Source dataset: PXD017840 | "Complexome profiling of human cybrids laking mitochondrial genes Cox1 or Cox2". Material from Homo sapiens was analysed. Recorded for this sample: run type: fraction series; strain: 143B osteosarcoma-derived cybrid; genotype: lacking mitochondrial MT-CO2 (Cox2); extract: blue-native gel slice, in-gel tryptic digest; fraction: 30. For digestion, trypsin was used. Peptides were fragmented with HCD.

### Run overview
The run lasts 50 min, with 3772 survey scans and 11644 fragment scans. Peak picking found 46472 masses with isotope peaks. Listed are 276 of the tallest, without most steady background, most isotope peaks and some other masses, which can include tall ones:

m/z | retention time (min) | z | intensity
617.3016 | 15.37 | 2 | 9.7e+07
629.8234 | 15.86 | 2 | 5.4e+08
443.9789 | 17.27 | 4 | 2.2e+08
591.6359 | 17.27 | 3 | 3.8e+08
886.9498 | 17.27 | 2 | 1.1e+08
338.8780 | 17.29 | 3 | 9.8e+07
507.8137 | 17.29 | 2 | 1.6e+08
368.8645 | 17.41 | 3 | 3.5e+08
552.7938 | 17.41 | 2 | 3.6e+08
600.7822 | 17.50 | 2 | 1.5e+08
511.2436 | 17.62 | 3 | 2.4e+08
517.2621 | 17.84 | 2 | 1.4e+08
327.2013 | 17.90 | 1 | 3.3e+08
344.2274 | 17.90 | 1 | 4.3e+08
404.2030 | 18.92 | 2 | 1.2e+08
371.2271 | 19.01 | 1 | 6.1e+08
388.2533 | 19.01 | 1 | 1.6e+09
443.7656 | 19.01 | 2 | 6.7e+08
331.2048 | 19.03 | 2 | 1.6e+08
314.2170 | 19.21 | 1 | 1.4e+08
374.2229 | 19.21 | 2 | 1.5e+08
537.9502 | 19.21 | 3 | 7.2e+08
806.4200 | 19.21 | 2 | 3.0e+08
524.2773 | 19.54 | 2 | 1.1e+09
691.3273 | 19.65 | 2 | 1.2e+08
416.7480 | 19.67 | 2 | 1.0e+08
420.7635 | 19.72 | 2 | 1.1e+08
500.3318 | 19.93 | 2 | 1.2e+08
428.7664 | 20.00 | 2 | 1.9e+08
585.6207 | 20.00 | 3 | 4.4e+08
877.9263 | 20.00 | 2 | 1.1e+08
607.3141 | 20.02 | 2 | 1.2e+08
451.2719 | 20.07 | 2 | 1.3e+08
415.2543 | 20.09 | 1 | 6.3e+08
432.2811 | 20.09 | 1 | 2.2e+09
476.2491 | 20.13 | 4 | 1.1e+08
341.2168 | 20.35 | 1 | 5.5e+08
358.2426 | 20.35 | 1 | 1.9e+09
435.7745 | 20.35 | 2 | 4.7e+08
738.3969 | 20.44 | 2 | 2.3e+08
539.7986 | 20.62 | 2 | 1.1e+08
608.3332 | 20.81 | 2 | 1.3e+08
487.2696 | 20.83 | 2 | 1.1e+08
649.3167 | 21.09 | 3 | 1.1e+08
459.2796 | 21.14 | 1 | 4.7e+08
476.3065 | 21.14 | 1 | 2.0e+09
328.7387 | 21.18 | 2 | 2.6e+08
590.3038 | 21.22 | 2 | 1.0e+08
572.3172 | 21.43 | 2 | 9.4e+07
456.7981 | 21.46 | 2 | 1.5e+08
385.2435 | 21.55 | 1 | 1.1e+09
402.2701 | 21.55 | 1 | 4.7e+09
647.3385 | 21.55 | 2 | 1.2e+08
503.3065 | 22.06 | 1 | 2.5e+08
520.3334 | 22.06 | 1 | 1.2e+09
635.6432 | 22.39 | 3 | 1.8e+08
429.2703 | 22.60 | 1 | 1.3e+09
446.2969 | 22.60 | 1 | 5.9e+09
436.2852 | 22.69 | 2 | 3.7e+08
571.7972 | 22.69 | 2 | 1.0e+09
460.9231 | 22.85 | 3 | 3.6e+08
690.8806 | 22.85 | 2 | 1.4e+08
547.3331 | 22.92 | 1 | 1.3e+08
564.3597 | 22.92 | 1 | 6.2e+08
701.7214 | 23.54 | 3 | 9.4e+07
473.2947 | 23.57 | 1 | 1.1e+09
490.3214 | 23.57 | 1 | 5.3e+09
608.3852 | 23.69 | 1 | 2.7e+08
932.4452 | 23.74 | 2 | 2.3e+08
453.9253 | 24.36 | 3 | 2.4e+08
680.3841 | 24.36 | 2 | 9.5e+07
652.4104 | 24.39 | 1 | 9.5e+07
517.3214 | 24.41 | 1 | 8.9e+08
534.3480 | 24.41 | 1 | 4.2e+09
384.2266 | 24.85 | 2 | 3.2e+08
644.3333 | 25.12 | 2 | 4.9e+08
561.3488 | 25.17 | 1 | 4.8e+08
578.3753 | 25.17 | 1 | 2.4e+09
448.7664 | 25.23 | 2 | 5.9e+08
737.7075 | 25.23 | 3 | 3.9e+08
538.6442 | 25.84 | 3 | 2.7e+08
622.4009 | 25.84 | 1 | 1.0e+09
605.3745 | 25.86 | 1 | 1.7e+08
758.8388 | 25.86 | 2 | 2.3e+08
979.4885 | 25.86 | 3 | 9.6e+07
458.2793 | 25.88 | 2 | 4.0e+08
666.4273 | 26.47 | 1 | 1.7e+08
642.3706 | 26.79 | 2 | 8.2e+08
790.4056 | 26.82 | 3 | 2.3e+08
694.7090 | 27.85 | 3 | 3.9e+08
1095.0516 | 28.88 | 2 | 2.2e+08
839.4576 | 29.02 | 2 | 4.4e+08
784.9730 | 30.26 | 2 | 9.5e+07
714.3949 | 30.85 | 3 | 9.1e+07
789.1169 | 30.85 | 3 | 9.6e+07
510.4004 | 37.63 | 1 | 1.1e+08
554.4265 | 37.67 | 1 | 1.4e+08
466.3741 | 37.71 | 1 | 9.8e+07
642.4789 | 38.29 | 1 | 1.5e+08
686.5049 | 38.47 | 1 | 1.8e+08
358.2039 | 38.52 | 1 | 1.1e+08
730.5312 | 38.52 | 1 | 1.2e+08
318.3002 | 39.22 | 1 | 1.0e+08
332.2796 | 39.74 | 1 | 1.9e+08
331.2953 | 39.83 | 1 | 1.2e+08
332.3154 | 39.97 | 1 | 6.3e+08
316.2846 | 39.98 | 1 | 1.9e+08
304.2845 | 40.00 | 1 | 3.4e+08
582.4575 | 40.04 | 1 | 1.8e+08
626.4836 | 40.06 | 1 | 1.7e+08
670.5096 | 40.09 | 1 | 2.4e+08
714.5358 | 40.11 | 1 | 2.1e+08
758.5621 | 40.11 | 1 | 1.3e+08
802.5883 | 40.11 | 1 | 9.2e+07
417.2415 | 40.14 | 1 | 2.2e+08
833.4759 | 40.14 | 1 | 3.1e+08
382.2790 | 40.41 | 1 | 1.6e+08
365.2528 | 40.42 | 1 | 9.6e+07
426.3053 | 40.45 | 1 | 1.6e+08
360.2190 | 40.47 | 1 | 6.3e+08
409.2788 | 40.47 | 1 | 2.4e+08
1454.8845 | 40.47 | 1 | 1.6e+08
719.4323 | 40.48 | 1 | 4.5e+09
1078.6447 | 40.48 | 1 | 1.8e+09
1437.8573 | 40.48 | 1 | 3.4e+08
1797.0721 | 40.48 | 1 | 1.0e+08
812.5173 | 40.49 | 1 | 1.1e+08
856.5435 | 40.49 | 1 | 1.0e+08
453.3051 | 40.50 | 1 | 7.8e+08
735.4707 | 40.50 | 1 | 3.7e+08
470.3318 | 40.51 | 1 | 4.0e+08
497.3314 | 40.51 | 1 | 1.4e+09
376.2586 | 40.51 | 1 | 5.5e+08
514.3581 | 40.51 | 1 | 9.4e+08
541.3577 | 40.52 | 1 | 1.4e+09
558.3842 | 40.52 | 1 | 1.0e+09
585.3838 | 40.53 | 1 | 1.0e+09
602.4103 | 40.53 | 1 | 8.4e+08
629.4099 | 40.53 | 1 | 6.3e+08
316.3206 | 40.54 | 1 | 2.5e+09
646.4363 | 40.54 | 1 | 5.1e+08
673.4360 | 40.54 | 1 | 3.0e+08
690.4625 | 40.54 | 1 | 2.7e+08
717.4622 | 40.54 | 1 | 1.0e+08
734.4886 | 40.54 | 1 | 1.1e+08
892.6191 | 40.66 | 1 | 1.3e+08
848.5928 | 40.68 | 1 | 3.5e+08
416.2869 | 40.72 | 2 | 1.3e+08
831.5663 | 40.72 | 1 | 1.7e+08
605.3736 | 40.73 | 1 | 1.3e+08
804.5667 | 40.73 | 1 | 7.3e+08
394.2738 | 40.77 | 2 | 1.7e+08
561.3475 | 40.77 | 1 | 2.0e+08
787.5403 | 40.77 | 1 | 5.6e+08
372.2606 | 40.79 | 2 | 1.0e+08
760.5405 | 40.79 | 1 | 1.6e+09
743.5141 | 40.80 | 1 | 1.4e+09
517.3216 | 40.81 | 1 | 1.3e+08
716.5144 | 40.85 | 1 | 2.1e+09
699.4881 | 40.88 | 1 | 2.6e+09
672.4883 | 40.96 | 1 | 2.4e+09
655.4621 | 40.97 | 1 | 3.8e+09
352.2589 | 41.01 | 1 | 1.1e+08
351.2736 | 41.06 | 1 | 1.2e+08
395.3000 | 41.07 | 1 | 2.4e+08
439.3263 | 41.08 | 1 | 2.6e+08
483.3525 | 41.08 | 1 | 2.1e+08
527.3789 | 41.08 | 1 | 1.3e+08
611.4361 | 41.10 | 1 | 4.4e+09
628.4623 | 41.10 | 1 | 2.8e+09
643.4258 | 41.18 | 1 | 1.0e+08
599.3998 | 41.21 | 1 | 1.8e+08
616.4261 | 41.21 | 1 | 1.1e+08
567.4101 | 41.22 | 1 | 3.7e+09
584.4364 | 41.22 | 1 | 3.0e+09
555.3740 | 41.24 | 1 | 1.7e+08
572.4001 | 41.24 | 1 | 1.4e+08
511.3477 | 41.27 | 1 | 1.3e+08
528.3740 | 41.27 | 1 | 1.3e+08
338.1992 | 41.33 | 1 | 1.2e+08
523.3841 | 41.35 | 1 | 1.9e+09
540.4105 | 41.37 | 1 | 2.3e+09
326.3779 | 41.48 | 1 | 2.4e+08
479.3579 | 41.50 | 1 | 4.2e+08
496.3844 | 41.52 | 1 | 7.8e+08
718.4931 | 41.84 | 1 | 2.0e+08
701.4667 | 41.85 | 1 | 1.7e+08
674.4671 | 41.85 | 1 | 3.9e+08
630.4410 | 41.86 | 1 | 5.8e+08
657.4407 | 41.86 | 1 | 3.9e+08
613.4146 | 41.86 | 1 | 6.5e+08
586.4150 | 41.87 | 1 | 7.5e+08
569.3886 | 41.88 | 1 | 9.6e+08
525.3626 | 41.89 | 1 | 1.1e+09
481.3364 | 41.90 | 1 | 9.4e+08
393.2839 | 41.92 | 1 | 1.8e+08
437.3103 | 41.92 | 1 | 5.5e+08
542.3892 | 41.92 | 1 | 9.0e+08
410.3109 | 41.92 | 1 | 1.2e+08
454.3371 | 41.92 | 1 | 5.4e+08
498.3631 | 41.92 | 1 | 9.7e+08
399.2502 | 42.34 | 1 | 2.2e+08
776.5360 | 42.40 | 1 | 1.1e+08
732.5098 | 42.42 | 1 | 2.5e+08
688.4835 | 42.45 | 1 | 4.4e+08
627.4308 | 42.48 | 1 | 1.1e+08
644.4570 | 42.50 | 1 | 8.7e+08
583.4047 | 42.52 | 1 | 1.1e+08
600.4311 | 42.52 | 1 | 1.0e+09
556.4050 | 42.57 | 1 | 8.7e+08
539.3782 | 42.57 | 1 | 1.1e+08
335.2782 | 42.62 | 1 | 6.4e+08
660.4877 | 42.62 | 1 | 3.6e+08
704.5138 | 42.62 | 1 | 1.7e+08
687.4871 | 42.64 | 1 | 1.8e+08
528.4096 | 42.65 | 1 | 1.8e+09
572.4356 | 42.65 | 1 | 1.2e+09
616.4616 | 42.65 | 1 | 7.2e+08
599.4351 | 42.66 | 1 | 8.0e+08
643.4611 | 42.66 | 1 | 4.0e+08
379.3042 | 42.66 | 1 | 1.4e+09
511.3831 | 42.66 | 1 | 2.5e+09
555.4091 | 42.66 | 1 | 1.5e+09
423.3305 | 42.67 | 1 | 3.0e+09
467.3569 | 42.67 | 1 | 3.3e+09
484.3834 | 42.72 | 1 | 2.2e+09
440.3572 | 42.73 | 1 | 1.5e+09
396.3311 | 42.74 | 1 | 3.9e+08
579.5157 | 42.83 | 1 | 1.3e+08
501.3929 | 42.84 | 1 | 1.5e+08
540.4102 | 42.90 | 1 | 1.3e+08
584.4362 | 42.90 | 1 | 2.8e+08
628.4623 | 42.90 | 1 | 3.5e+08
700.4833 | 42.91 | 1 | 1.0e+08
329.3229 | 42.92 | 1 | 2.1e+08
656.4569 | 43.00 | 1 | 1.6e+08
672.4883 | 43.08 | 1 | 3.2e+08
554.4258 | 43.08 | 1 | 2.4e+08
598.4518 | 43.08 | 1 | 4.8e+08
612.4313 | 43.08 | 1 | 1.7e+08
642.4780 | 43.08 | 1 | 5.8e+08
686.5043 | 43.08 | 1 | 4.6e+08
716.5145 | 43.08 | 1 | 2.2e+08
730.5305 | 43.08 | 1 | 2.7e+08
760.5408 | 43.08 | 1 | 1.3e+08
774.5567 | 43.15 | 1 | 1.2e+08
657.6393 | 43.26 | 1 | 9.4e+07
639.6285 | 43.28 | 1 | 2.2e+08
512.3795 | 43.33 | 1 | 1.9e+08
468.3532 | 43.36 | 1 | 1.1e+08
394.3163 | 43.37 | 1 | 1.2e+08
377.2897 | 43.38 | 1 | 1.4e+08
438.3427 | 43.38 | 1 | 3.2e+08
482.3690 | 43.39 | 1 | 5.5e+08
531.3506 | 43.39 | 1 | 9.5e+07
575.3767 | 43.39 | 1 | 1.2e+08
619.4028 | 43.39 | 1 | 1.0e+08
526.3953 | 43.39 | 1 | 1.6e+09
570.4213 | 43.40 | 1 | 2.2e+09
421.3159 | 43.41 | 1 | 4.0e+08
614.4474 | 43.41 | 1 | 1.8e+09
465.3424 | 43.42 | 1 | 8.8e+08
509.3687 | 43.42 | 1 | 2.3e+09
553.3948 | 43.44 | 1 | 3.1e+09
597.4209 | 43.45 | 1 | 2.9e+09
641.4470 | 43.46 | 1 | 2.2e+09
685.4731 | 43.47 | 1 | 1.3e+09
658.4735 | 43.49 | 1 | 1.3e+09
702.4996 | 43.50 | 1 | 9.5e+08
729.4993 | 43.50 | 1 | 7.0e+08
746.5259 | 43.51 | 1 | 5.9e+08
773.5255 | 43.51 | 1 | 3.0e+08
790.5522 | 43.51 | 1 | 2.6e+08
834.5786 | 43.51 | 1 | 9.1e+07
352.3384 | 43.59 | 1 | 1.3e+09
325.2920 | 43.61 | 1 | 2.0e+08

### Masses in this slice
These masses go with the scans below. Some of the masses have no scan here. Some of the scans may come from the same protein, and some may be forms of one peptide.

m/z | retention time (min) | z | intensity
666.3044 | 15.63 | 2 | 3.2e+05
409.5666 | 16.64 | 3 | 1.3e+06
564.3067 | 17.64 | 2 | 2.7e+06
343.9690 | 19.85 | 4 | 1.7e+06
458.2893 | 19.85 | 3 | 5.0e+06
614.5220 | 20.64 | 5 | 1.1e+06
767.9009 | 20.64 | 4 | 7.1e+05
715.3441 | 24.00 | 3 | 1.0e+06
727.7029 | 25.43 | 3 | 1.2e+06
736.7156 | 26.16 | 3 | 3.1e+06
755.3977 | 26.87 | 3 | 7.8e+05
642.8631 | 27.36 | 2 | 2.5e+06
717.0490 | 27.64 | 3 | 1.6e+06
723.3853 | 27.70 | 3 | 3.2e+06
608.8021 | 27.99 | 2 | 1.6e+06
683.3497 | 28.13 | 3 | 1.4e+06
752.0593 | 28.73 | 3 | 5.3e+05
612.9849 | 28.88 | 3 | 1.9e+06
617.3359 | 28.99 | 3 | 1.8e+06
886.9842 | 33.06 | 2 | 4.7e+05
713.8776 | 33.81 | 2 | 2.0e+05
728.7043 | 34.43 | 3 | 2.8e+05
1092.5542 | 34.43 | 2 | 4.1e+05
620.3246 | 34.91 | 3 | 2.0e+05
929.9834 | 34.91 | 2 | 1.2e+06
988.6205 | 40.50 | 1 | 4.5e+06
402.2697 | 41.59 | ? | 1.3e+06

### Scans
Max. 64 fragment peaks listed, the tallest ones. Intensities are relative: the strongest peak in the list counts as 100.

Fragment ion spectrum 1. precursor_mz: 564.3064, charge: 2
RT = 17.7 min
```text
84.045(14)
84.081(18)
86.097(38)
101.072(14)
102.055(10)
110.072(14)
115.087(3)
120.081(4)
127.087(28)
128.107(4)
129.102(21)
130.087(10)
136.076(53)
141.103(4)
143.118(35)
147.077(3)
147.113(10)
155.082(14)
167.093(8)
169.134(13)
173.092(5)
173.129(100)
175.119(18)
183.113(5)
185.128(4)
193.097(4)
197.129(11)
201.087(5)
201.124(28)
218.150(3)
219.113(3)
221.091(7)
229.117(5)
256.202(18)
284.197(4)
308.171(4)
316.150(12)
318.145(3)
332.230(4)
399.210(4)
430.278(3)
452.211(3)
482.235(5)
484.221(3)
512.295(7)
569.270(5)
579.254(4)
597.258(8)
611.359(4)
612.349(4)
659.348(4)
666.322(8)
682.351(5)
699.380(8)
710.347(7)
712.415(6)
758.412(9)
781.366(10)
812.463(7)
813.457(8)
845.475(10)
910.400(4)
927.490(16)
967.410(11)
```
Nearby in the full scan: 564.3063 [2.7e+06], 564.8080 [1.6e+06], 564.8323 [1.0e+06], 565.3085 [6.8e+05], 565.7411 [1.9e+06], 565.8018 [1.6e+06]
Annotated peaks: y1 (147.113), y2 (218.150), y5 (612.349), y6 (699.380), y7 (812.463), y8 (927.490), b2 (201.124), b3 (316.150), y1-H2O (129.102), y1-NH3 (130.087), y6-NH3 (682.351), b2-H2O (183.113), a2 (173.129), internal LSSH(cam) (482.235), Imm-K-NH3 (84.081), Imm-L/I (86.097), Imm-H (110.072)
Shortlist:
  TVDLSSH(cam)LAK (70%)
Protein: Dolichyl-diphosphooligosaccharide--protein glycosyltransferase subunit 1 (RPN1, P04843), if the peptide is right

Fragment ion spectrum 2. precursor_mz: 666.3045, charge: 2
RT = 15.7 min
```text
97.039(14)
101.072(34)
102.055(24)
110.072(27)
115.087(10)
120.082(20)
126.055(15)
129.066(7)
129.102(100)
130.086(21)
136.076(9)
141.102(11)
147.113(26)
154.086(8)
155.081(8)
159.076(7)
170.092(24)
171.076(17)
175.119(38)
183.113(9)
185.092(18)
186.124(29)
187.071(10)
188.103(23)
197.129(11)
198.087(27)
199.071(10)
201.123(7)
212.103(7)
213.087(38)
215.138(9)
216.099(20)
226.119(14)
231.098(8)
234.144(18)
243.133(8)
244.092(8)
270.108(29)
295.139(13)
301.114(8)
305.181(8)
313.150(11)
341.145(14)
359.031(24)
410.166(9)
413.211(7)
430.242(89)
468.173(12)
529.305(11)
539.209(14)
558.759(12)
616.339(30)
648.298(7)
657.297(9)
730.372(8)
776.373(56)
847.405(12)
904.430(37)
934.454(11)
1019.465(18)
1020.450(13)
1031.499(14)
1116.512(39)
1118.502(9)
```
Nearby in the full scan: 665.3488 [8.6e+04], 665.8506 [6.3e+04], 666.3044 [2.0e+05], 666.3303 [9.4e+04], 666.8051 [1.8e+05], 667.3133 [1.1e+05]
Annotated peaks: y1 (175.119), y4 (430.242), y5 (529.305), y6 (616.339), y7 (776.373), y8 (847.405), y9 (904.430), y10 (1019.465), y11 (1116.512), y11^2 (558.759), b2 (216.099), b3 (313.150), y4-NH3 (413.211), b2-H2O (198.087), b2-NH3 (199.071), b3-H2O (295.139), b4-H2O (410.166), b5-NH3 (468.173), b6-NH3 (539.209), a1 (101.072), a2 (188.103), precursor-H2O^2 (657.297), internal GA (129.066), internal SA (159.076), internal SP (185.092), internal VP (197.129), internal PD (213.087), internal DGA (244.092), internal PDG (270.108), internal PDGA (341.145)
Shortlist:
  QSPDGAC(cam)SVPSAR (99%)
Protein: Leucyl-cystinyl aminopeptidase (LNPEP, Q9UIQ6)

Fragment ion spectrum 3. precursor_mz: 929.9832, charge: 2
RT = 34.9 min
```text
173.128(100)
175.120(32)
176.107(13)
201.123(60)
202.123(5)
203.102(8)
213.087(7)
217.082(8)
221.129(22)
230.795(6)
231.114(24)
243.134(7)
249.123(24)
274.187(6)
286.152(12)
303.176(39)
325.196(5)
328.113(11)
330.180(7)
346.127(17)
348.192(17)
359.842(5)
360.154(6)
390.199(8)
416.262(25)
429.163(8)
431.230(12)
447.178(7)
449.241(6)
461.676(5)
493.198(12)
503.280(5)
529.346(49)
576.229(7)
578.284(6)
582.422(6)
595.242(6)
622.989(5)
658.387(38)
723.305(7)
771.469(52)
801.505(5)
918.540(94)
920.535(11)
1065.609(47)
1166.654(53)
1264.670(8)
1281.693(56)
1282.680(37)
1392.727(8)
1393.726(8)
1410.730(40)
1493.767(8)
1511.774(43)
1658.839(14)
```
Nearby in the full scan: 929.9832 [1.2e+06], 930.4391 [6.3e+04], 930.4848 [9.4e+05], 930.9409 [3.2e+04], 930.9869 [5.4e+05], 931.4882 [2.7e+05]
Annotated peaks: y1 (175.120), y2 (303.176), y3 (416.262), y4 (529.346), y5 (658.387), y6 (771.469), y7 (918.540), y8 (1065.609), y9 (1166.654), y10 (1281.693), y11 (1410.730), y12 (1511.774), y13 (1658.839), b2 (201.123), b3 (348.192), b4 (449.241), b5 (578.284), y2-NH3 (286.152), y10-NH3 (1264.670), y11-H2O (1392.727), y12-H2O (1493.767), b3-H2O (330.180), b4-H2O (431.230), a2 (173.128), internal DT (217.082), internal FT-CO (221.129), internal FT-H2O (231.114), internal LE (243.134), internal FT (249.123), internal TED-H2O (328.113), internal TED (346.127), y11-H2O 13C (1393.726)
Shortlist:
  SLFTEDTFFLELIQR (99%)
Protein: 4-hydroxyphenylpyruvate dioxygenase-like protein (HPDL, Q96IR7)

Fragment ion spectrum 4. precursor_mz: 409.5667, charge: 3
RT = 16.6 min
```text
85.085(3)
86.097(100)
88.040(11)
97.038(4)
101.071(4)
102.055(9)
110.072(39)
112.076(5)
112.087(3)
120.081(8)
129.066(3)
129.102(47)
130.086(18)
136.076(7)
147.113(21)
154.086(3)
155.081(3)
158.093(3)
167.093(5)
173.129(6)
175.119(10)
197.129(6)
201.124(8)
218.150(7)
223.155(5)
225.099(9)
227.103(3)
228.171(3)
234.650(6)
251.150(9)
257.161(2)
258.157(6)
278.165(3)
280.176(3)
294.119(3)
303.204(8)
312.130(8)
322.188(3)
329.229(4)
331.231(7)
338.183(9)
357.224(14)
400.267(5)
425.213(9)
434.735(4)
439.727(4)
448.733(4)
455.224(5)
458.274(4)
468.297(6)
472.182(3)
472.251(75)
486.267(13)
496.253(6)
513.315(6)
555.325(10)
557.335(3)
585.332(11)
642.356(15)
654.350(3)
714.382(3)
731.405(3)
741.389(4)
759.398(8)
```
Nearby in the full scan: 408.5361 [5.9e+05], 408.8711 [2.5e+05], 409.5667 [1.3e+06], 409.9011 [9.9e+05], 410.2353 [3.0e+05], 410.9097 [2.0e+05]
Annotated peaks: y1 (147.113), y2 (218.150), y3 (331.231), y4 (468.297), y4^2 (234.650), y5 (555.325), y5^2 (278.165), y6 (642.356), b2 (258.157), b3 (357.224), b4 (472.251), b5 (585.332), b7 (759.398), b8^2 (448.733), y1-H2O (129.102), y1-NH3 (130.086), y2-NH3 (201.124), b4-NH3 (455.224), b6-H2O (654.350), b7-H2O (741.389), b8-H2O^2 (439.727), a3 (329.229), a7 (731.405), internal HL-CO (223.155), internal SH (225.099), internal HL (251.150), internal SSH-H2O (294.119), internal SSH (312.130), internal HLA (322.188), internal SHL (338.183), internal LSSH (425.213), Imm-L/I (86.097), Imm-D (88.040), Imm-H (110.072), Imm-R-NH3 (112.087)
Shortlist:
  RTVDLSSHLAK (99%)
Protein: Dolichyl-diphosphooligosaccharide--protein glycosyltransferase subunit 1 (RPN1, P04843)

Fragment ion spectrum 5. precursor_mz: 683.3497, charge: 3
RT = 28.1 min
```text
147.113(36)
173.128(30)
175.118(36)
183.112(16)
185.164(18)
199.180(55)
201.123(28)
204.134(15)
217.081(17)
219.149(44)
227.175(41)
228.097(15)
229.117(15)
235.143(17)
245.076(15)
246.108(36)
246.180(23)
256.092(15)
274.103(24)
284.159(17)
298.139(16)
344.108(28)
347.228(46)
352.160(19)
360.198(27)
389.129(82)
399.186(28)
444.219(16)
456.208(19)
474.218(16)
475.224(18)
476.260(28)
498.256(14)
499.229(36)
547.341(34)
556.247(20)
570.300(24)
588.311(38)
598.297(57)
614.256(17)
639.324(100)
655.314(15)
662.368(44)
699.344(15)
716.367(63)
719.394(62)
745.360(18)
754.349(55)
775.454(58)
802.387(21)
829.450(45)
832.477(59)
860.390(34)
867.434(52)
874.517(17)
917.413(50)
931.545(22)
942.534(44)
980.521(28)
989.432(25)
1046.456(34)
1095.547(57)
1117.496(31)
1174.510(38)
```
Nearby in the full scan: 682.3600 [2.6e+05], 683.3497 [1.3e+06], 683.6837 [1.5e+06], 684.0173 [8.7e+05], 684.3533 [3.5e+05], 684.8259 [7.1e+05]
Annotated peaks: y1 (147.113), y2 (246.180), y3 (347.228), y5 (547.341), y6 (719.394), y6^2 (360.198), y7 (832.477), y8 (931.545), b4 (499.229), b5 (598.297), b6 (745.360), b7 (860.390), b8 (989.432), b9 (1117.496), a2 (219.149), a5 (570.300), internal VDH (352.160), internal D(cam)SLT (474.218)
Shortlist:
  FVDHVFDEQVID(cam)SLTVK (25%)
  FVDHVFD(cam)EQVIDSLTVK (25%)
  FVDHVFDE(cam)QVIDSLTVK (10%)
  FVDH(cam)VFDEQVIDSLTVK (5%)
Too few site-determining ions to place the modification firmly.
Protein: Dolichyl-diphosphooligosaccharide--protein glycosyltransferase subunit 1 (RPN1, P04843), if the peptide is right

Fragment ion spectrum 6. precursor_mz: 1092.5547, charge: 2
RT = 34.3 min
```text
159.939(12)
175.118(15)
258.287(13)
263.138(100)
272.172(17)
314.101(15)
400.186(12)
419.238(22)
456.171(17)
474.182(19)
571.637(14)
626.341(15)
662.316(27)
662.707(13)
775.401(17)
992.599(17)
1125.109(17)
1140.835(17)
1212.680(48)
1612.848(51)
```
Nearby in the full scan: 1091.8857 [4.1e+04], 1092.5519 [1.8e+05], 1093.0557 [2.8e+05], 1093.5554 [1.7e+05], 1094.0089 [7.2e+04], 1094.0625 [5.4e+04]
Annotated peaks: y1 (175.118), y2 (272.172), y3 (419.238), y8 (992.599), y10 (1212.680), b5 (474.182), b3-H2O (314.101), b5-H2O (456.171)
Shortlist:
  DTDAAVGDNIGYITFVLFPR (90%)
Protein: Actin-related protein 2/3 complex subunit 2 (ARPC2, O15144)

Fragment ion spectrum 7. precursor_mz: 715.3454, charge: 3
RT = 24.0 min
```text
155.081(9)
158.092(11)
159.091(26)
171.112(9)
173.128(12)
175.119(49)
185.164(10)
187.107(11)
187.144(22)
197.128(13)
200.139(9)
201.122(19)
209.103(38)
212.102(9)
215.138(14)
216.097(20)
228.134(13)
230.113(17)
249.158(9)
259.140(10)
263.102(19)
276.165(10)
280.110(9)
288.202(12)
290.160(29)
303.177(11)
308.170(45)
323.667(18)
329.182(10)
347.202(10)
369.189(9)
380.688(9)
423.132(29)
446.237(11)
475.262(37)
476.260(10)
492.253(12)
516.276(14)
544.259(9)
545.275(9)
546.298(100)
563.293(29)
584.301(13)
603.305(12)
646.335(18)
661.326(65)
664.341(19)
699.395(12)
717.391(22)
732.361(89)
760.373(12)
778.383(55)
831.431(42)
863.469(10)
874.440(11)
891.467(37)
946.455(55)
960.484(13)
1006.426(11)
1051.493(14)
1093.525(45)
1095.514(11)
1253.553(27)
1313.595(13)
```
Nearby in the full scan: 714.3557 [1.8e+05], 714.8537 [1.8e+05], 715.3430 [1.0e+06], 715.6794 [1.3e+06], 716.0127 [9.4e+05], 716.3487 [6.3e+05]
Annotated peaks: y1 (175.119), y2 (276.165), y3 (347.202), y5 (475.262), y6 (546.298), y7 (661.326), y8 (732.361), y9 (831.431), y10 (946.455), y11 (1093.525), y12 (1253.553), b2 (209.103), b3 (308.170), b5 (492.253), b6 (563.293), b7 (664.341), b8 (778.383), b9 (891.467), b9^2 (446.237), b10 (1051.493), b12 (1313.595), y1-NH3 (158.092), y2-NH3 (259.140), b3-H2O (290.160), b7-H2O (646.335), b7-H2O^2 (323.667), b8-H2O (760.373), b8-H2O^2 (380.688), b9-NH3 (874.440), a9 (863.469), internal AV (171.112), internal VP (197.128), internal NL-CO (200.139), internal TN (216.097), internal NL (228.134), internal FD (263.102), internal TNL (329.182), internal C(cam)FD (423.132), internal PSATNL (584.301)
Shortlist:
  HAVPSATNLC(cam)FDVADAGAATR (99%)
Protein: 4-hydroxyphenylpyruvate dioxygenase-like protein (HPDL, Q96IR7)

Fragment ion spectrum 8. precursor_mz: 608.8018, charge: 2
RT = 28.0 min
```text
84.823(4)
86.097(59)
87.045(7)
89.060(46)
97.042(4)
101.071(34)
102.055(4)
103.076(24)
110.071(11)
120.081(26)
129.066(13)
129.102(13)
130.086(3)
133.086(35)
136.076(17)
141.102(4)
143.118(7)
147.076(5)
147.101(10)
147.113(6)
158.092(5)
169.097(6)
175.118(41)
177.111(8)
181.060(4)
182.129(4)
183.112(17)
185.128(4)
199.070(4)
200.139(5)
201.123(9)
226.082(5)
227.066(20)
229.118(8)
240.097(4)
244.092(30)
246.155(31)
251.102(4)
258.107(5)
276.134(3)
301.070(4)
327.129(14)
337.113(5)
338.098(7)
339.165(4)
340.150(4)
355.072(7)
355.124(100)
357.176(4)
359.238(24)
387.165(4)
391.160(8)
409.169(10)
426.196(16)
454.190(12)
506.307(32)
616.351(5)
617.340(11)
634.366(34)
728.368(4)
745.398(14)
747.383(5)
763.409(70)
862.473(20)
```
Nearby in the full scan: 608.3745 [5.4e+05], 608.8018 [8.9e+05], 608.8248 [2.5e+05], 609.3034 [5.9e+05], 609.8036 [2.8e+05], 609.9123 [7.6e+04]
Annotated peaks: y1 (175.118), y2 (246.155), y3 (359.238), y4 (506.307), y5 (634.366), y6 (763.409), y7 (862.473), b2 (227.066), b3 (355.124), b4 (454.190), y1-NH3 (158.092), y5-NH3 (617.340), y6-H2O (745.398), b3-H2O (337.113), b3-NH3 (338.098), a2 (199.070), a3 (327.129), a4 (426.196), internal LA (185.128), internal VE-CO (201.123), internal VE (229.118), internal EQ-H2O (240.097), internal DQ (244.092), internal EQ (258.107), internal QF (276.134), internal QVE-H2O (339.165), internal QVE (357.176), Imm-L/I (86.097), Imm-Q (101.071), Imm-E (102.055), Imm-F (120.081)
Shortlist:
  (pyro)-QDQVEQFLAR (99%)
Protein: 4-hydroxyphenylpyruvate dioxygenase-like protein (HPDL, Q96IR7)

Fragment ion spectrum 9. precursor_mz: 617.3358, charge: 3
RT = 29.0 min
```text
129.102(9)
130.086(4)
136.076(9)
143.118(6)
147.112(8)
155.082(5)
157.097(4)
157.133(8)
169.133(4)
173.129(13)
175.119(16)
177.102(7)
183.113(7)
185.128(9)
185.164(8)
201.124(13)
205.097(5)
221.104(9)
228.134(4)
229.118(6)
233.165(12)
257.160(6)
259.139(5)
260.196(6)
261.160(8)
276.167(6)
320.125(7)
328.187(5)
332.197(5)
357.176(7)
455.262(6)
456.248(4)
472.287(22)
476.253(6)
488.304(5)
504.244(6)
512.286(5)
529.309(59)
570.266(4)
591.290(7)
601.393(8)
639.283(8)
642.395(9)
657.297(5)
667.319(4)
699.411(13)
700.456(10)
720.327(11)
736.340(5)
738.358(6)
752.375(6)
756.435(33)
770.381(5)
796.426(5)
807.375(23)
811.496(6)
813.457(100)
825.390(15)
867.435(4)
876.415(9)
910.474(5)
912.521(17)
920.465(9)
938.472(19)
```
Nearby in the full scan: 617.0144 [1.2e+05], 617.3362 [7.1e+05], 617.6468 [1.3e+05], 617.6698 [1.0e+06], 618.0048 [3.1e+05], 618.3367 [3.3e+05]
Annotated peaks: y1 (175.119), y2 (276.167), y4 (472.287), y5 (529.309), y6 (642.395), y7 (699.411), y8 (756.435), y9 (813.457), y10 (912.521), b7 (738.358), b8 (825.390), b9 (938.472), y2-NH3 (259.139), y4-NH3 (455.262), y4-NH3^2 (228.134), y5-NH3 (512.286), y9-NH3 (796.426), b8-H2O (807.375), b9-H2O (920.465), a9 (910.474), internal VG-CO (129.102), internal GP (155.082), internal VG (157.097), internal LS-CO (173.129), internal GF-CO (177.102), internal LS-H2O (183.113), internal LS (201.124), internal GF (205.097), internal FL-CO (233.165), internal FL (261.160), internal N(deam)GF (320.125), internal PHN(deam)GFL (667.319)
Shortlist:
  APHN(deam)GFLSLVGGGLGPVTR (90%)
Protein: Chondroitin sulfate proteoglycan 4 (CSPG4, Q6UVK1)

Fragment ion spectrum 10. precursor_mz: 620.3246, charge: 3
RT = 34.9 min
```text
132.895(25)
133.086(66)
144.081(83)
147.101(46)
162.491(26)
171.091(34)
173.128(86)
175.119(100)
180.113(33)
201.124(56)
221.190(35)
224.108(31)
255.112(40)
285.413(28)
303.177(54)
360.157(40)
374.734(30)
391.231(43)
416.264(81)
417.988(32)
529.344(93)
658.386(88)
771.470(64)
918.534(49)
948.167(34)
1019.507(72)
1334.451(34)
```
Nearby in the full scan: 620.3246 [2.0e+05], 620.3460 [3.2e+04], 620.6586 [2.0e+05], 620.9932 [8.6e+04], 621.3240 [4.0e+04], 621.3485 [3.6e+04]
Same neutral mass as scan 3, at another charge and at about the same time. Recurring here: that scan's b2, y1, y2, y3, y4, y5, y6 and y7.
Annotated peaks: y1 (175.119), y2 (303.177), y3 (416.264), y4 (529.344), y5 (658.386), y6 (771.470), y7 (918.534), b2 (201.124), a2 (173.128)
Shortlist:
  SLFTEDTFFLELIQR (99%)
Protein: 4-hydroxyphenylpyruvate dioxygenase-like protein (HPDL, Q96IR7)

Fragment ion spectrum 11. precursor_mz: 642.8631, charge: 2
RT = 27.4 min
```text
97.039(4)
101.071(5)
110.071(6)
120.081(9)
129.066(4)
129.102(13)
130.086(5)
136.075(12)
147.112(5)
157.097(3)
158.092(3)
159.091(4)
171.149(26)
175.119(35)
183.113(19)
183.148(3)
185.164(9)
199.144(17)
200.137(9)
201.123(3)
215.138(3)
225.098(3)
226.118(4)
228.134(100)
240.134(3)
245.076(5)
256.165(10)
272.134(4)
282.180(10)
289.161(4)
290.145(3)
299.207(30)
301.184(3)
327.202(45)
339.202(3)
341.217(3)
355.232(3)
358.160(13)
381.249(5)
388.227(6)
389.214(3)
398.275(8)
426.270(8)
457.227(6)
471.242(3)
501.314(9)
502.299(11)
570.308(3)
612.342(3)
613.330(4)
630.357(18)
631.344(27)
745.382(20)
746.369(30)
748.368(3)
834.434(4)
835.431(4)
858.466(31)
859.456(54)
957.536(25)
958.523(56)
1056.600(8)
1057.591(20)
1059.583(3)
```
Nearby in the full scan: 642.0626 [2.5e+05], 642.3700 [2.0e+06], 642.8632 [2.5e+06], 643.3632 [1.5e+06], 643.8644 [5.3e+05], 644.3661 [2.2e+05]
Annotated peaks: none made
Shortlist: not identified

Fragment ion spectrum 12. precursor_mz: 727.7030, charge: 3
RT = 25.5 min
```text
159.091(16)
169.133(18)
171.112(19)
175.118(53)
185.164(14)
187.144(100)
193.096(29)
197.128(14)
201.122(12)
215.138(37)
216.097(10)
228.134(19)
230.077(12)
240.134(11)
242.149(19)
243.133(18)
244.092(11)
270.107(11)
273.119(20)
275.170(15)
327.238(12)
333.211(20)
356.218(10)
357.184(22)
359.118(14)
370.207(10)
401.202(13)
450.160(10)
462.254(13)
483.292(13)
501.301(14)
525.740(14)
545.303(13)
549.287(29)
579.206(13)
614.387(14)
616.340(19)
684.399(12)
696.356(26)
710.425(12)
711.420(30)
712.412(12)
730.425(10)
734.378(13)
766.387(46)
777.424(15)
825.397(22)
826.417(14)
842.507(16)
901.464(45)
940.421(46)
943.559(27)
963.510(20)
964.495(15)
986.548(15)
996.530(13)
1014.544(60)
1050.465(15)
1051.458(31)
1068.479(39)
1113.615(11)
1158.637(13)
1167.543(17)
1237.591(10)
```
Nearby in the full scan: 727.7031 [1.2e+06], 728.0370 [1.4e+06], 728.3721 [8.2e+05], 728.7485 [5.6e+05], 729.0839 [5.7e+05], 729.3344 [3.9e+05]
Annotated peaks: y3 (333.211), y4 (462.254), y5 (549.287), y6 (696.356), y7 (825.397), y8 (940.421), y9 (1068.479), y10 (1167.543), b5 (501.301), b6 (614.387), b9 (901.464), b10 (1014.544), b11 (1113.615), y9-H2O (1050.465), y9-NH3 (1051.458), y9-H2O^2 (525.740), b5-H2O (483.292), b5-H2O^2 (242.149), b8-H2O (826.417), b10-H2O (996.530), b14-H2O^2 (734.378), a3 (275.170), a10 (986.548)
Shortlist:
  KSSVVLDDGLVQDEFSESVK (99%)
Protein: Leucyl-cystinyl aminopeptidase (LNPEP, Q9UIQ6)

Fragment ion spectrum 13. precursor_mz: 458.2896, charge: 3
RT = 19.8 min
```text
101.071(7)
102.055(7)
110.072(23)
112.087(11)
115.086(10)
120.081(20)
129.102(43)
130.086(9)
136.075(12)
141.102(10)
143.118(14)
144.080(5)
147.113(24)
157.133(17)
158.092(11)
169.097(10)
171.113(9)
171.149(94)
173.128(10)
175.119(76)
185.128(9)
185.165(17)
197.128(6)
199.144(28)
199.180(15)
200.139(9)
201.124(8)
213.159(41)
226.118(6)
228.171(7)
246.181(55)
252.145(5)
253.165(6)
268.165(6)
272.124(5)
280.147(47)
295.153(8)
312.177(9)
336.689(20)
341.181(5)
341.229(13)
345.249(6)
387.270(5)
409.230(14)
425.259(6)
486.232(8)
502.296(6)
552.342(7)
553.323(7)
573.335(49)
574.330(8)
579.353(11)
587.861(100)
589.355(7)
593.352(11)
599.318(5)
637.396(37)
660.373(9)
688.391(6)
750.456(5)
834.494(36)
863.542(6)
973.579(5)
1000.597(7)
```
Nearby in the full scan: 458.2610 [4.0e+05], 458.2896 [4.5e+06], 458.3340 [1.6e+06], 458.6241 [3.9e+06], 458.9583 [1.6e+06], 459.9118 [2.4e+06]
Annotated peaks: y1 (175.119), y2 (312.177), y3 (425.259), y4 (553.323), y7 (834.494), y9^2 (552.342), y10^2 (587.861), y11^2 (637.396), b2 (199.144), y1-NH3 (158.092), y2-NH3 (295.153), y10-NH3^2 (579.353), a2 (171.149), internal PA-CO (141.102), internal VA-CO (143.118), internal AI-CO (157.133), internal PA (169.097), internal VA (171.113), internal AI (185.128), internal AIR (341.229), Imm-Q (101.071), Imm-H (110.072), Imm-R-NH3 (112.087)
Shortlist:
  VVAIRPAIQIHR (99%)
Protein: Chondroitin sulfate proteoglycan 4 (CSPG4, Q6UVK1)

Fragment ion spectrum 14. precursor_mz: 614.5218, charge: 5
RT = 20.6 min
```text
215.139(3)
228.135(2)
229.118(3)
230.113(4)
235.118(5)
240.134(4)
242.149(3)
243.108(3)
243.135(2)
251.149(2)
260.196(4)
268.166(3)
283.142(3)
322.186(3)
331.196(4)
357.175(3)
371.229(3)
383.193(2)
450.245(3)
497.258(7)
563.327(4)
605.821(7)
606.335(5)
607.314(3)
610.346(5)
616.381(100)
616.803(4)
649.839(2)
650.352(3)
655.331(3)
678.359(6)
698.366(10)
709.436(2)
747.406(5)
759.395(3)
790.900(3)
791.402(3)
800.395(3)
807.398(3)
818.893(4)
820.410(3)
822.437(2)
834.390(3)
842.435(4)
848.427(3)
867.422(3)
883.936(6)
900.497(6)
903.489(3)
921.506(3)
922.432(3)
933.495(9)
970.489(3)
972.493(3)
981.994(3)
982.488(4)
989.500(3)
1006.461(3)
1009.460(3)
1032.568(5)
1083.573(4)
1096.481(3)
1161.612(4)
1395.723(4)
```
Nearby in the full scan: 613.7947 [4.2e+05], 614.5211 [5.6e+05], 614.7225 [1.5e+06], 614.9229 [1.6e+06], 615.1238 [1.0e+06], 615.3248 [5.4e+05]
Annotated peaks: y4 (497.258), y5 (610.346), y6 (747.406), y8 (933.495), y9 (1032.568), y10 (1161.612), y11^2 (649.839), y12 (1395.723), y12^2 (698.366), y14^2 (790.900), y15^2 (848.427), y16^2 (883.936), y18^2 (981.994), b3 (243.108), b24^3 (820.410), b10-H2O (989.500), internal PVA (268.166), internal GQP (283.142), internal GTVL (371.229), internal PVAD (383.193), y14^2 13C (791.402), y18^2 13C (982.488)
Shortlist:
  GQGTVLLHNSVPVADGQPHEVSVHINAHR (90%)
Protein: Chondroitin sulfate proteoglycan 4 (CSPG4, Q6UVK1)

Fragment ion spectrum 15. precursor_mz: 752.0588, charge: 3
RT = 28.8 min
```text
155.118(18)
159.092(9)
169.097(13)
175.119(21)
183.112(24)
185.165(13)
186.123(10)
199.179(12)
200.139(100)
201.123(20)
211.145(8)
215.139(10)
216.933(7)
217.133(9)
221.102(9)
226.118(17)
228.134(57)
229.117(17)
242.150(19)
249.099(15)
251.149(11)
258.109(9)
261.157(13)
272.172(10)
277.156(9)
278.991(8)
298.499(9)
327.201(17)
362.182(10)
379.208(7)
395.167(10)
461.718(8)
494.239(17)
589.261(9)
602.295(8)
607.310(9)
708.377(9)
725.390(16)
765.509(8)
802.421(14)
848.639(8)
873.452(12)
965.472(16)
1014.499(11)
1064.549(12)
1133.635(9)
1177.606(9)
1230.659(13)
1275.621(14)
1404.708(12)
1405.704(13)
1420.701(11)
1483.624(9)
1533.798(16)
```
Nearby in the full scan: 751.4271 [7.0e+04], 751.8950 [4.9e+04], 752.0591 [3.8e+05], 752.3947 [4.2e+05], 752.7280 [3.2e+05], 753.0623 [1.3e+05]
Annotated peaks: y2 (261.157), y7 (965.472), y8 (1064.549), y11 (1420.701), y12 (1533.798), b2 (228.134), b3 (327.201), b14^2 (873.452), y10-NH3 (1275.621), a2 (200.139), internal QHI (379.208), internal EQH (395.167)
Shortlist:
  NLVEQHIQDIVVH(cam)YTFNK (35%)
Protein: Dolichyl-diphosphooligosaccharide--protein glycosyltransferase subunit 1 (RPN1, P04843), if the peptide is right

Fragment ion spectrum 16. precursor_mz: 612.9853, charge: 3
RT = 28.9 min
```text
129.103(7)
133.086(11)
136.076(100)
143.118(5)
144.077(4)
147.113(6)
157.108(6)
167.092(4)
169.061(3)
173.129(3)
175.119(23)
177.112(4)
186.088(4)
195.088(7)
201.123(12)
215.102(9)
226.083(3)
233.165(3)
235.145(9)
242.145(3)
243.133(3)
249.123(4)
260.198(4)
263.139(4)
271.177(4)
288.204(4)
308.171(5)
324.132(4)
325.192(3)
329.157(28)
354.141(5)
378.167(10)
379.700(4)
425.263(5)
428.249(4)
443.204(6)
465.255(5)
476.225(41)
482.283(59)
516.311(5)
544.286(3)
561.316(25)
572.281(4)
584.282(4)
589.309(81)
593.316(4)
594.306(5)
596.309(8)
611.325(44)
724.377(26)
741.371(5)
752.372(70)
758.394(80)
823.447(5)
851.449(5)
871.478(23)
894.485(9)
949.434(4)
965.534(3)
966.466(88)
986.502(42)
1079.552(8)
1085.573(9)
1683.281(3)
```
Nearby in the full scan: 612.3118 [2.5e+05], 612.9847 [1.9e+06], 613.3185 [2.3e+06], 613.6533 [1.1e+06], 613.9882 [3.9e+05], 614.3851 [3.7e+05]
Annotated peaks: y1 (175.119), y2 (288.204), y3 (425.263), y4 (482.283), y5 (611.325), y6 (758.394), y6^2 (379.700), y7 (871.478), y8 (986.502), y9 (1085.573), b3 (329.157), b4 (476.225), b5 (589.309), b6 (752.372), b7 (851.449), b8 (966.466), b9 (1079.552), y1-H2O (157.108), y2-NH3 (271.177), y4-NH3 (465.255), y5-H2O (593.316), y6-NH3 (741.371), b5-NH3 (572.281), b8-NH3 (949.434), a5 (561.316), a6 (724.377), a7 (823.447), internal GH-CO (167.092), internal GH (195.088), internal VD (215.102), internal YV-CO (235.145), internal YV (263.139), internal GHL (308.171), internal EGH (324.132), internal YVD (378.167), Imm-Y (136.076)
Shortlist:
  RGDFIYVDIFEGHLR (99%)
Protein: Chondroitin sulfate proteoglycan 4 (CSPG4, Q6UVK1)

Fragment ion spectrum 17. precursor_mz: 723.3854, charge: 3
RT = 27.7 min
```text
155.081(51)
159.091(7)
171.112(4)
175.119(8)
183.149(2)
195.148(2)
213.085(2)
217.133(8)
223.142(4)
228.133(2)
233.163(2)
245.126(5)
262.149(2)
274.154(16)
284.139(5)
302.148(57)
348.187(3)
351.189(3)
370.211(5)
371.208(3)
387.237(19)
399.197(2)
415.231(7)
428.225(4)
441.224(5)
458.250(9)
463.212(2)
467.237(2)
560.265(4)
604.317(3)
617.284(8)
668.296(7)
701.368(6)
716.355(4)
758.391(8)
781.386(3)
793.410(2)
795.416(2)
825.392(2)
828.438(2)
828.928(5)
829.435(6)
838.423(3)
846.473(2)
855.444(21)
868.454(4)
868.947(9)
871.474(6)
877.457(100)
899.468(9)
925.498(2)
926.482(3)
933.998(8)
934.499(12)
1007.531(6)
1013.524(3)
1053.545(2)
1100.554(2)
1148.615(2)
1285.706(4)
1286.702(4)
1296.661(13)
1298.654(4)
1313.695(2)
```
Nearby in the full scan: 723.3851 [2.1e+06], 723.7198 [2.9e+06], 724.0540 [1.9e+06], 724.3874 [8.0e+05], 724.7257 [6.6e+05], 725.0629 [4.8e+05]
Annotated peaks: y1 (175.119), y2 (262.149), y4^2 (274.154), y5 (604.317), y6 (701.368), y6^2 (351.189), y7 (758.391), y8 (855.444), y8^2 (428.225), y9 (926.482), y11 (1100.554), y13 (1296.661), y16^2 (828.928), y17^2 (877.457), y18^2 (933.998), y19^2 (1007.531), b2 (155.081), b3 (302.148), b4 (415.231), b13 (1313.695), y2-NH3 (245.126), y8-NH3 (838.423), y17-H2O^2 (868.454), y17-NH3^2 (868.947), b3-H2O (284.139), a4 (387.237), a13 (1285.706), internal PGFR (458.250), Imm-W (159.091), y16^2 13C (829.435), y18^2 13C (934.499), a13 13C (1286.702)
Shortlist:
  GPFLPGFRPVSSAPGPGWVSR (99%)
Protein: 4-hydroxyphenylpyruvate dioxygenase-like protein (HPDL, Q96IR7)

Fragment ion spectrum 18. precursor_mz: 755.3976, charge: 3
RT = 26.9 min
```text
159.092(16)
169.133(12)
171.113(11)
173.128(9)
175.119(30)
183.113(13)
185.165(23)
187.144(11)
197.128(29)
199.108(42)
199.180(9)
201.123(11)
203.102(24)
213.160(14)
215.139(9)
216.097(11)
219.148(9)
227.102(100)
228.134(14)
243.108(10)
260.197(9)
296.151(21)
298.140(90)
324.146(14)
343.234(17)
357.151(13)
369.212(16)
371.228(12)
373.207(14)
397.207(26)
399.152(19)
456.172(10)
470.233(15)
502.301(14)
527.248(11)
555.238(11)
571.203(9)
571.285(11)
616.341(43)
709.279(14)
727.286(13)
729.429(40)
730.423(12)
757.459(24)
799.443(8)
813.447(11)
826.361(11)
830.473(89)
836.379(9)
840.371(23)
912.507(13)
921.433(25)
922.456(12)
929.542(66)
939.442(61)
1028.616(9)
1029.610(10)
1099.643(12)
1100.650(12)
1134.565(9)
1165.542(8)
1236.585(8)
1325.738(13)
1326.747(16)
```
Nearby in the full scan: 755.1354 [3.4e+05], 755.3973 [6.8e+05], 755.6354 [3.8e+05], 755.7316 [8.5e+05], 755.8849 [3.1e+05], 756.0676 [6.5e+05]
Annotated peaks: y2 (260.197), y4 (502.301), y5 (616.341), y6 (729.429), y7 (830.473), y8 (929.542), y9 (1028.616), y10 (1099.643), y12 (1325.738), b2 (213.160), b9 (840.371), b10 (939.442), b12 (1165.542), b13 (1236.585), y3-NH3 (371.228), y7-NH3 (813.447), y8-NH3 (912.507), b10-H2O (921.433), a2 (185.165), internal PEA (298.140), internal NNQ (357.151), internal VPEA (397.207), internal N(deam)GPE (399.152), internal PEGDG (456.172), internal LNNQ (470.233), internal PEGDGV (555.238), y9 13C (1029.610), y10 13C (1100.650), y12 13C (1326.747)
Shortlist:
  VLN(deam)GPEGDGVPEAVVTLNNQIK (90%)
Protein: BOS complex subunit NOMO2 (NOMO2, Q5JPE7) (or a close relative)

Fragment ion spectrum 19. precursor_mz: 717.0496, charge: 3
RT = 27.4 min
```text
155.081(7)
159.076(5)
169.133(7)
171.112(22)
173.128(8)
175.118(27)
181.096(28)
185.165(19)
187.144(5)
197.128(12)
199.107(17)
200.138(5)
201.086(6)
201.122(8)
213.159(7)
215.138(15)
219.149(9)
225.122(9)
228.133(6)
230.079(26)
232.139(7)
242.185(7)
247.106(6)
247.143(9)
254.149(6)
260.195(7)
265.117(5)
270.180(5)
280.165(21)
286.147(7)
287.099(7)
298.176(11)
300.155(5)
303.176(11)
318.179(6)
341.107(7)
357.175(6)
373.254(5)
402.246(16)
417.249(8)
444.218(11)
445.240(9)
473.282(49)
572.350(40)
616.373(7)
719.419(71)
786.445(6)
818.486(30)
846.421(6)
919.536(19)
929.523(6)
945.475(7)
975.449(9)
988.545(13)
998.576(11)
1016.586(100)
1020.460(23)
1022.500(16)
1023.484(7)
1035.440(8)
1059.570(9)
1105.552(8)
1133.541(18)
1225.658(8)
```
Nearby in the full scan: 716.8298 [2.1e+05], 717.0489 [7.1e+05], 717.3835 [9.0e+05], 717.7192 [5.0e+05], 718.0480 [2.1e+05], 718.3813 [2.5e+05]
Annotated peaks: y1 (175.118), y2 (232.139), y3 (303.176), y4 (402.246), y5 (473.282), y6 (572.350), y7 (719.419), y8 (818.486), y9 (919.536), y10 (1016.586), b1 (171.112), b9 (1020.460), b10 (1133.541), y3-NH3 (286.147), y10-H2O (998.576), a10 (1105.552), internal TV-CO (173.128), internal PT-H2O (181.096), internal PT (199.107), internal KA (200.138), internal AE (201.086), internal TV (201.122), internal VF-CO (219.149), internal VAG (228.133), internal GDG (230.079), internal VF (247.143), internal VAV (270.180), internal PTV-H2O (280.165), internal PTV (298.176), internal FVA (318.179), internal VFVA (417.249), internal PTVF (445.240)
Shortlist:
  (cam)-IKAEYEGDGIPTVFVAVAGR (25%)
  IKAEYEGD(cam)GIPTVFVAVAGR (20%)
  IKAEYE(cam)GDGIPTVFVAVAGR (15%)
  IKAE(cam)YEGDGIPTVFVAVAGR (10%)
Too few site-determining ions to place the modification firmly.
Protein: Bifunctional phosphoribosylaminoimidazole carboxylase/phosphoribosylaminoimidazole succinocarboxamide synthetase (PAICS, P22234), if the peptide is right

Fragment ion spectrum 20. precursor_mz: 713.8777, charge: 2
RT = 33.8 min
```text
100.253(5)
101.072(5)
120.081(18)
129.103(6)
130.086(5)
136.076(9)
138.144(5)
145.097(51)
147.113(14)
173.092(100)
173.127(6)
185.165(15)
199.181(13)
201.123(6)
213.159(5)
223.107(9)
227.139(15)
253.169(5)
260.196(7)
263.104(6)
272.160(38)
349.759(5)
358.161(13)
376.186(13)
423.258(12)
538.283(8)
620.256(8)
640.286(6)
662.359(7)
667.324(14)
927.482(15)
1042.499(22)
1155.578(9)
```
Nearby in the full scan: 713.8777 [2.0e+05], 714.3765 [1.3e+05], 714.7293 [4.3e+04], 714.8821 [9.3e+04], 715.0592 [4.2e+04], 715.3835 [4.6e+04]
Annotated peaks: y1 (147.113), y2 (260.196), y3 (423.258), y4 (538.283), y5 (667.324), y7 (927.482), y8 (1042.499), y9 (1155.578), b2 (173.092), b3 (272.160), y1-H2O (129.103), y1-NH3 (130.086), a2 (145.097), internal VL-CO (185.165), internal VL (213.159), internal DF (263.104), internal IED (358.161), internal LDF (376.186), Imm-F (120.081), Imm-Y (136.076)
Shortlist:
  TAVLDFIEDYLK (99%)
Protein: Syntaxin-18 (STX18, Q9P2W9)

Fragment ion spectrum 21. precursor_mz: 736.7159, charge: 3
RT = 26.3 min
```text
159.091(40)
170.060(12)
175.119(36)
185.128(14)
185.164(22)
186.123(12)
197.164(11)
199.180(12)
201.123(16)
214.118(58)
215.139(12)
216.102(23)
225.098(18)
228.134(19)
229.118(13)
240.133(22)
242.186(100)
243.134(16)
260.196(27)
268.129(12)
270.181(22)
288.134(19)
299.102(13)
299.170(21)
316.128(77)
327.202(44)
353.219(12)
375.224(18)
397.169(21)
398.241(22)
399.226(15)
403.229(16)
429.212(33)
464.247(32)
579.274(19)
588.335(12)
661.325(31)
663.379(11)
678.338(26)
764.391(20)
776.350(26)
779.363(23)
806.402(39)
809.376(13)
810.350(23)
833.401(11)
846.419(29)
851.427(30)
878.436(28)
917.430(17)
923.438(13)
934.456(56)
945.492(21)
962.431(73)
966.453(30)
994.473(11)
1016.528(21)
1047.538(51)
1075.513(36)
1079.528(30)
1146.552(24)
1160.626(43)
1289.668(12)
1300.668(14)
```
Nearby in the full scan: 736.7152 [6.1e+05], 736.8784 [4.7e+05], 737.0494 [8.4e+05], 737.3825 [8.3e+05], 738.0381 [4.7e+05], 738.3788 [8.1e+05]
Annotated peaks: y2 (260.196), y3 (375.224), y5 (588.335), y7 (846.419), y8 (945.492), y9 (1016.528), y12 (1300.668), b2 (270.181), b3 (399.226), b9 (1079.528), y8-H2O^2 (464.247), b17-NH3^2 (966.453), a2 (242.186), internal NIA (299.170), internal NIAV (398.241), Imm-W (159.091)
Shortlist:
  (cam)-VIEVSHWGNIAVEENVDLK (70%)
Protein: Dolichyl-diphosphooligosaccharide--protein glycosyltransferase subunit 1 (RPN1, P04843), if the peptide is right

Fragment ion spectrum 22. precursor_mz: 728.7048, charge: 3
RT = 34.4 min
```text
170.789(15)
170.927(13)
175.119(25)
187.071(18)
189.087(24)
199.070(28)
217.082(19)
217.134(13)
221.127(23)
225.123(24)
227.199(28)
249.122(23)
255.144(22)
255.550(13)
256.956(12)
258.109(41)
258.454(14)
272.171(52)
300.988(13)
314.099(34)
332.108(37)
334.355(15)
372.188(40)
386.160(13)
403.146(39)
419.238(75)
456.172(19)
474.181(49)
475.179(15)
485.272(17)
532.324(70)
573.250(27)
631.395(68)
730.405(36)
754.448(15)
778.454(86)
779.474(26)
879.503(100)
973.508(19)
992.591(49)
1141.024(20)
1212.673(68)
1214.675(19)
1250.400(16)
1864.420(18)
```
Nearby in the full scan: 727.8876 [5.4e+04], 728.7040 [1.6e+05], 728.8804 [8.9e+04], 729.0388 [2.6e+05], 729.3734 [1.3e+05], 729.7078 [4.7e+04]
Same neutral mass as scan 6, in a different charge state and at about the same time. Recurring here: scan 6's b5, y1, y2, y3, y8 and y10.
Annotated peaks: y1 (175.119), y2 (272.171), y3 (419.238), y4 (532.324), y5 (631.395), y6 (778.454), y7 (879.503), y8 (992.591), y10 (1212.673), b2 (217.082), b3 (332.108), b4 (403.146), b5 (474.181), b6 (573.250), y2-NH3 (255.144), b2-H2O (199.070), b3-H2O (314.099), b5-H2O (456.172), a2 (189.087), internal DA (187.071), internal TF-CO (221.127), internal TF (249.122), internal DAA (258.109)
Shortlist:
  DTDAAVGDNIGYITFVLFPR (99%)
Protein: Actin-related protein 2/3 complex subunit 2 (ARPC2, O15144)

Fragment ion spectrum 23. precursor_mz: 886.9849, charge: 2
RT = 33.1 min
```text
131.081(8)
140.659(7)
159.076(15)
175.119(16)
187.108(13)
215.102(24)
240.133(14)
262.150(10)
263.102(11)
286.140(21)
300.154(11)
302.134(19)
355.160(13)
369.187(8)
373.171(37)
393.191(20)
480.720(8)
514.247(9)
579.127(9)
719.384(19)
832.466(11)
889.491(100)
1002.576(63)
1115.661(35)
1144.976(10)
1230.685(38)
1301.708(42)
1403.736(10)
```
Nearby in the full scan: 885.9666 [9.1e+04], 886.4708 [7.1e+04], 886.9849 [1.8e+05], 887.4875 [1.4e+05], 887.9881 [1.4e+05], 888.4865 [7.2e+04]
Annotated peaks: y1 (175.119), y2 (262.150), y3 (393.191), y6 (719.384), y7 (832.466), y8 (889.491), y9 (1002.576), y10 (1115.661), y11 (1230.685), y12 (1301.708), b2 (159.076), b4 (373.171), b3-H2O (240.133), b4-H2O (355.160), a2 (131.081), internal SV (187.108), internal VD (215.102), internal DVA (286.140), internal ADL (300.154), internal SVD (302.134)
Shortlist:
  ASVDVADLIGLNLVMSR (99%)
Protein: BOS complex subunit TMEM147 (TMEM147, Q9BVK8)

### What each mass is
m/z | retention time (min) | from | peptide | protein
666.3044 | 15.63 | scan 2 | QSPDGAC(cam)SVPSAR | LNPEP
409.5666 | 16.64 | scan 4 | RTVDLSSHLAK | RPN1
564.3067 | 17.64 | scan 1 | TVDLSSH(cam)LAK (uncertain) | RPN1, if the peptide is right
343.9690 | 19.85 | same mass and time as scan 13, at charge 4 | VVAIRPAIQIHR | CSPG4
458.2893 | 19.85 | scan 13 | VVAIRPAIQIHR | CSPG4
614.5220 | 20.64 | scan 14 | GQGTVLLHNSVPVADGQPHEVSVHINAHR | CSPG4
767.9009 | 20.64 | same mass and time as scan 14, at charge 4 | GQGTVLLHNSVPVADGQPHEVSVHINAHR | CSPG4
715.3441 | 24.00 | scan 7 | HAVPSATNLC(cam)FDVADAGAATR | HPDL
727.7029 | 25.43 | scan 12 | KSSVVLDDGLVQDEFSESVK | LNPEP
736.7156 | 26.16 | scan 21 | (cam)-VIEVSHWGNIAVEENVDLK (uncertain) | RPN1, if the peptide is right
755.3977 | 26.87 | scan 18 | VLN(deam)GPEGDGVPEAVVTLNNQIK | NOMO2 (or a close relative)
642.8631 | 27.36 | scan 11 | not assigned | -
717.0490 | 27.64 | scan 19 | (cam)-IKAEYEGDGIPTVFVAVAGR (only a guess) | PAICS, if the peptide is right
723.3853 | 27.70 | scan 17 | GPFLPGFRPVSSAPGPGWVSR | HPDL
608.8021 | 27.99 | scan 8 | (pyro)-QDQVEQFLAR | HPDL
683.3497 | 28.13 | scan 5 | FVDHVFDEQVID(cam)SLTVK (only a guess) | RPN1, if the peptide is right
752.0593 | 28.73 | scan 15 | NLVEQHIQDIVVH(cam)YTFNK (only a guess) | RPN1, if the peptide is right
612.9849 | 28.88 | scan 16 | RGDFIYVDIFEGHLR | CSPG4
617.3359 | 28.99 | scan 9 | APHN(deam)GFLSLVGGGLGPVTR | CSPG4
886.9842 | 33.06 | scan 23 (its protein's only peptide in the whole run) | ASVDVADLIGLNLVMSR | TMEM147 (rests on one peptide)
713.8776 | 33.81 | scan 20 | TAVLDFIEDYLK | STX18
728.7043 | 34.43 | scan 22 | DTDAAVGDNIGYITFVLFPR | ARPC2
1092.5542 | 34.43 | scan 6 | DTDAAVGDNIGYITFVLFPR | ARPC2
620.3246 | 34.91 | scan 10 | SLFTEDTFFLELIQR | HPDL
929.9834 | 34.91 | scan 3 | SLFTEDTFFLELIQR | HPDL
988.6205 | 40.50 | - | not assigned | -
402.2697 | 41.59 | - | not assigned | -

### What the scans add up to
- Scans 2 and 12: 2 peptides of Leucyl-cystinyl aminopeptidase (LNPEP, Q9UIQ6). These scans cover residues 97-109 and 334-353 of its 1025 residues.
- Scans 3, 7, 8, 10 and 17: 4 peptides of 4-hydroxyphenylpyruvate dioxygenase-like protein (HPDL, Q96IR7). These scans cover residues 73-93, 140-160, 241-250 and 329-343 of its 371 residues.
- Scans 9, 13, 14 and 16: 4 peptides of Chondroitin sulfate proteoglycan 4 (CSPG4, Q6UVK1). These scans cover residues 247-261, 267-295, 656-667 and 1875-1893 of its 2322 residues.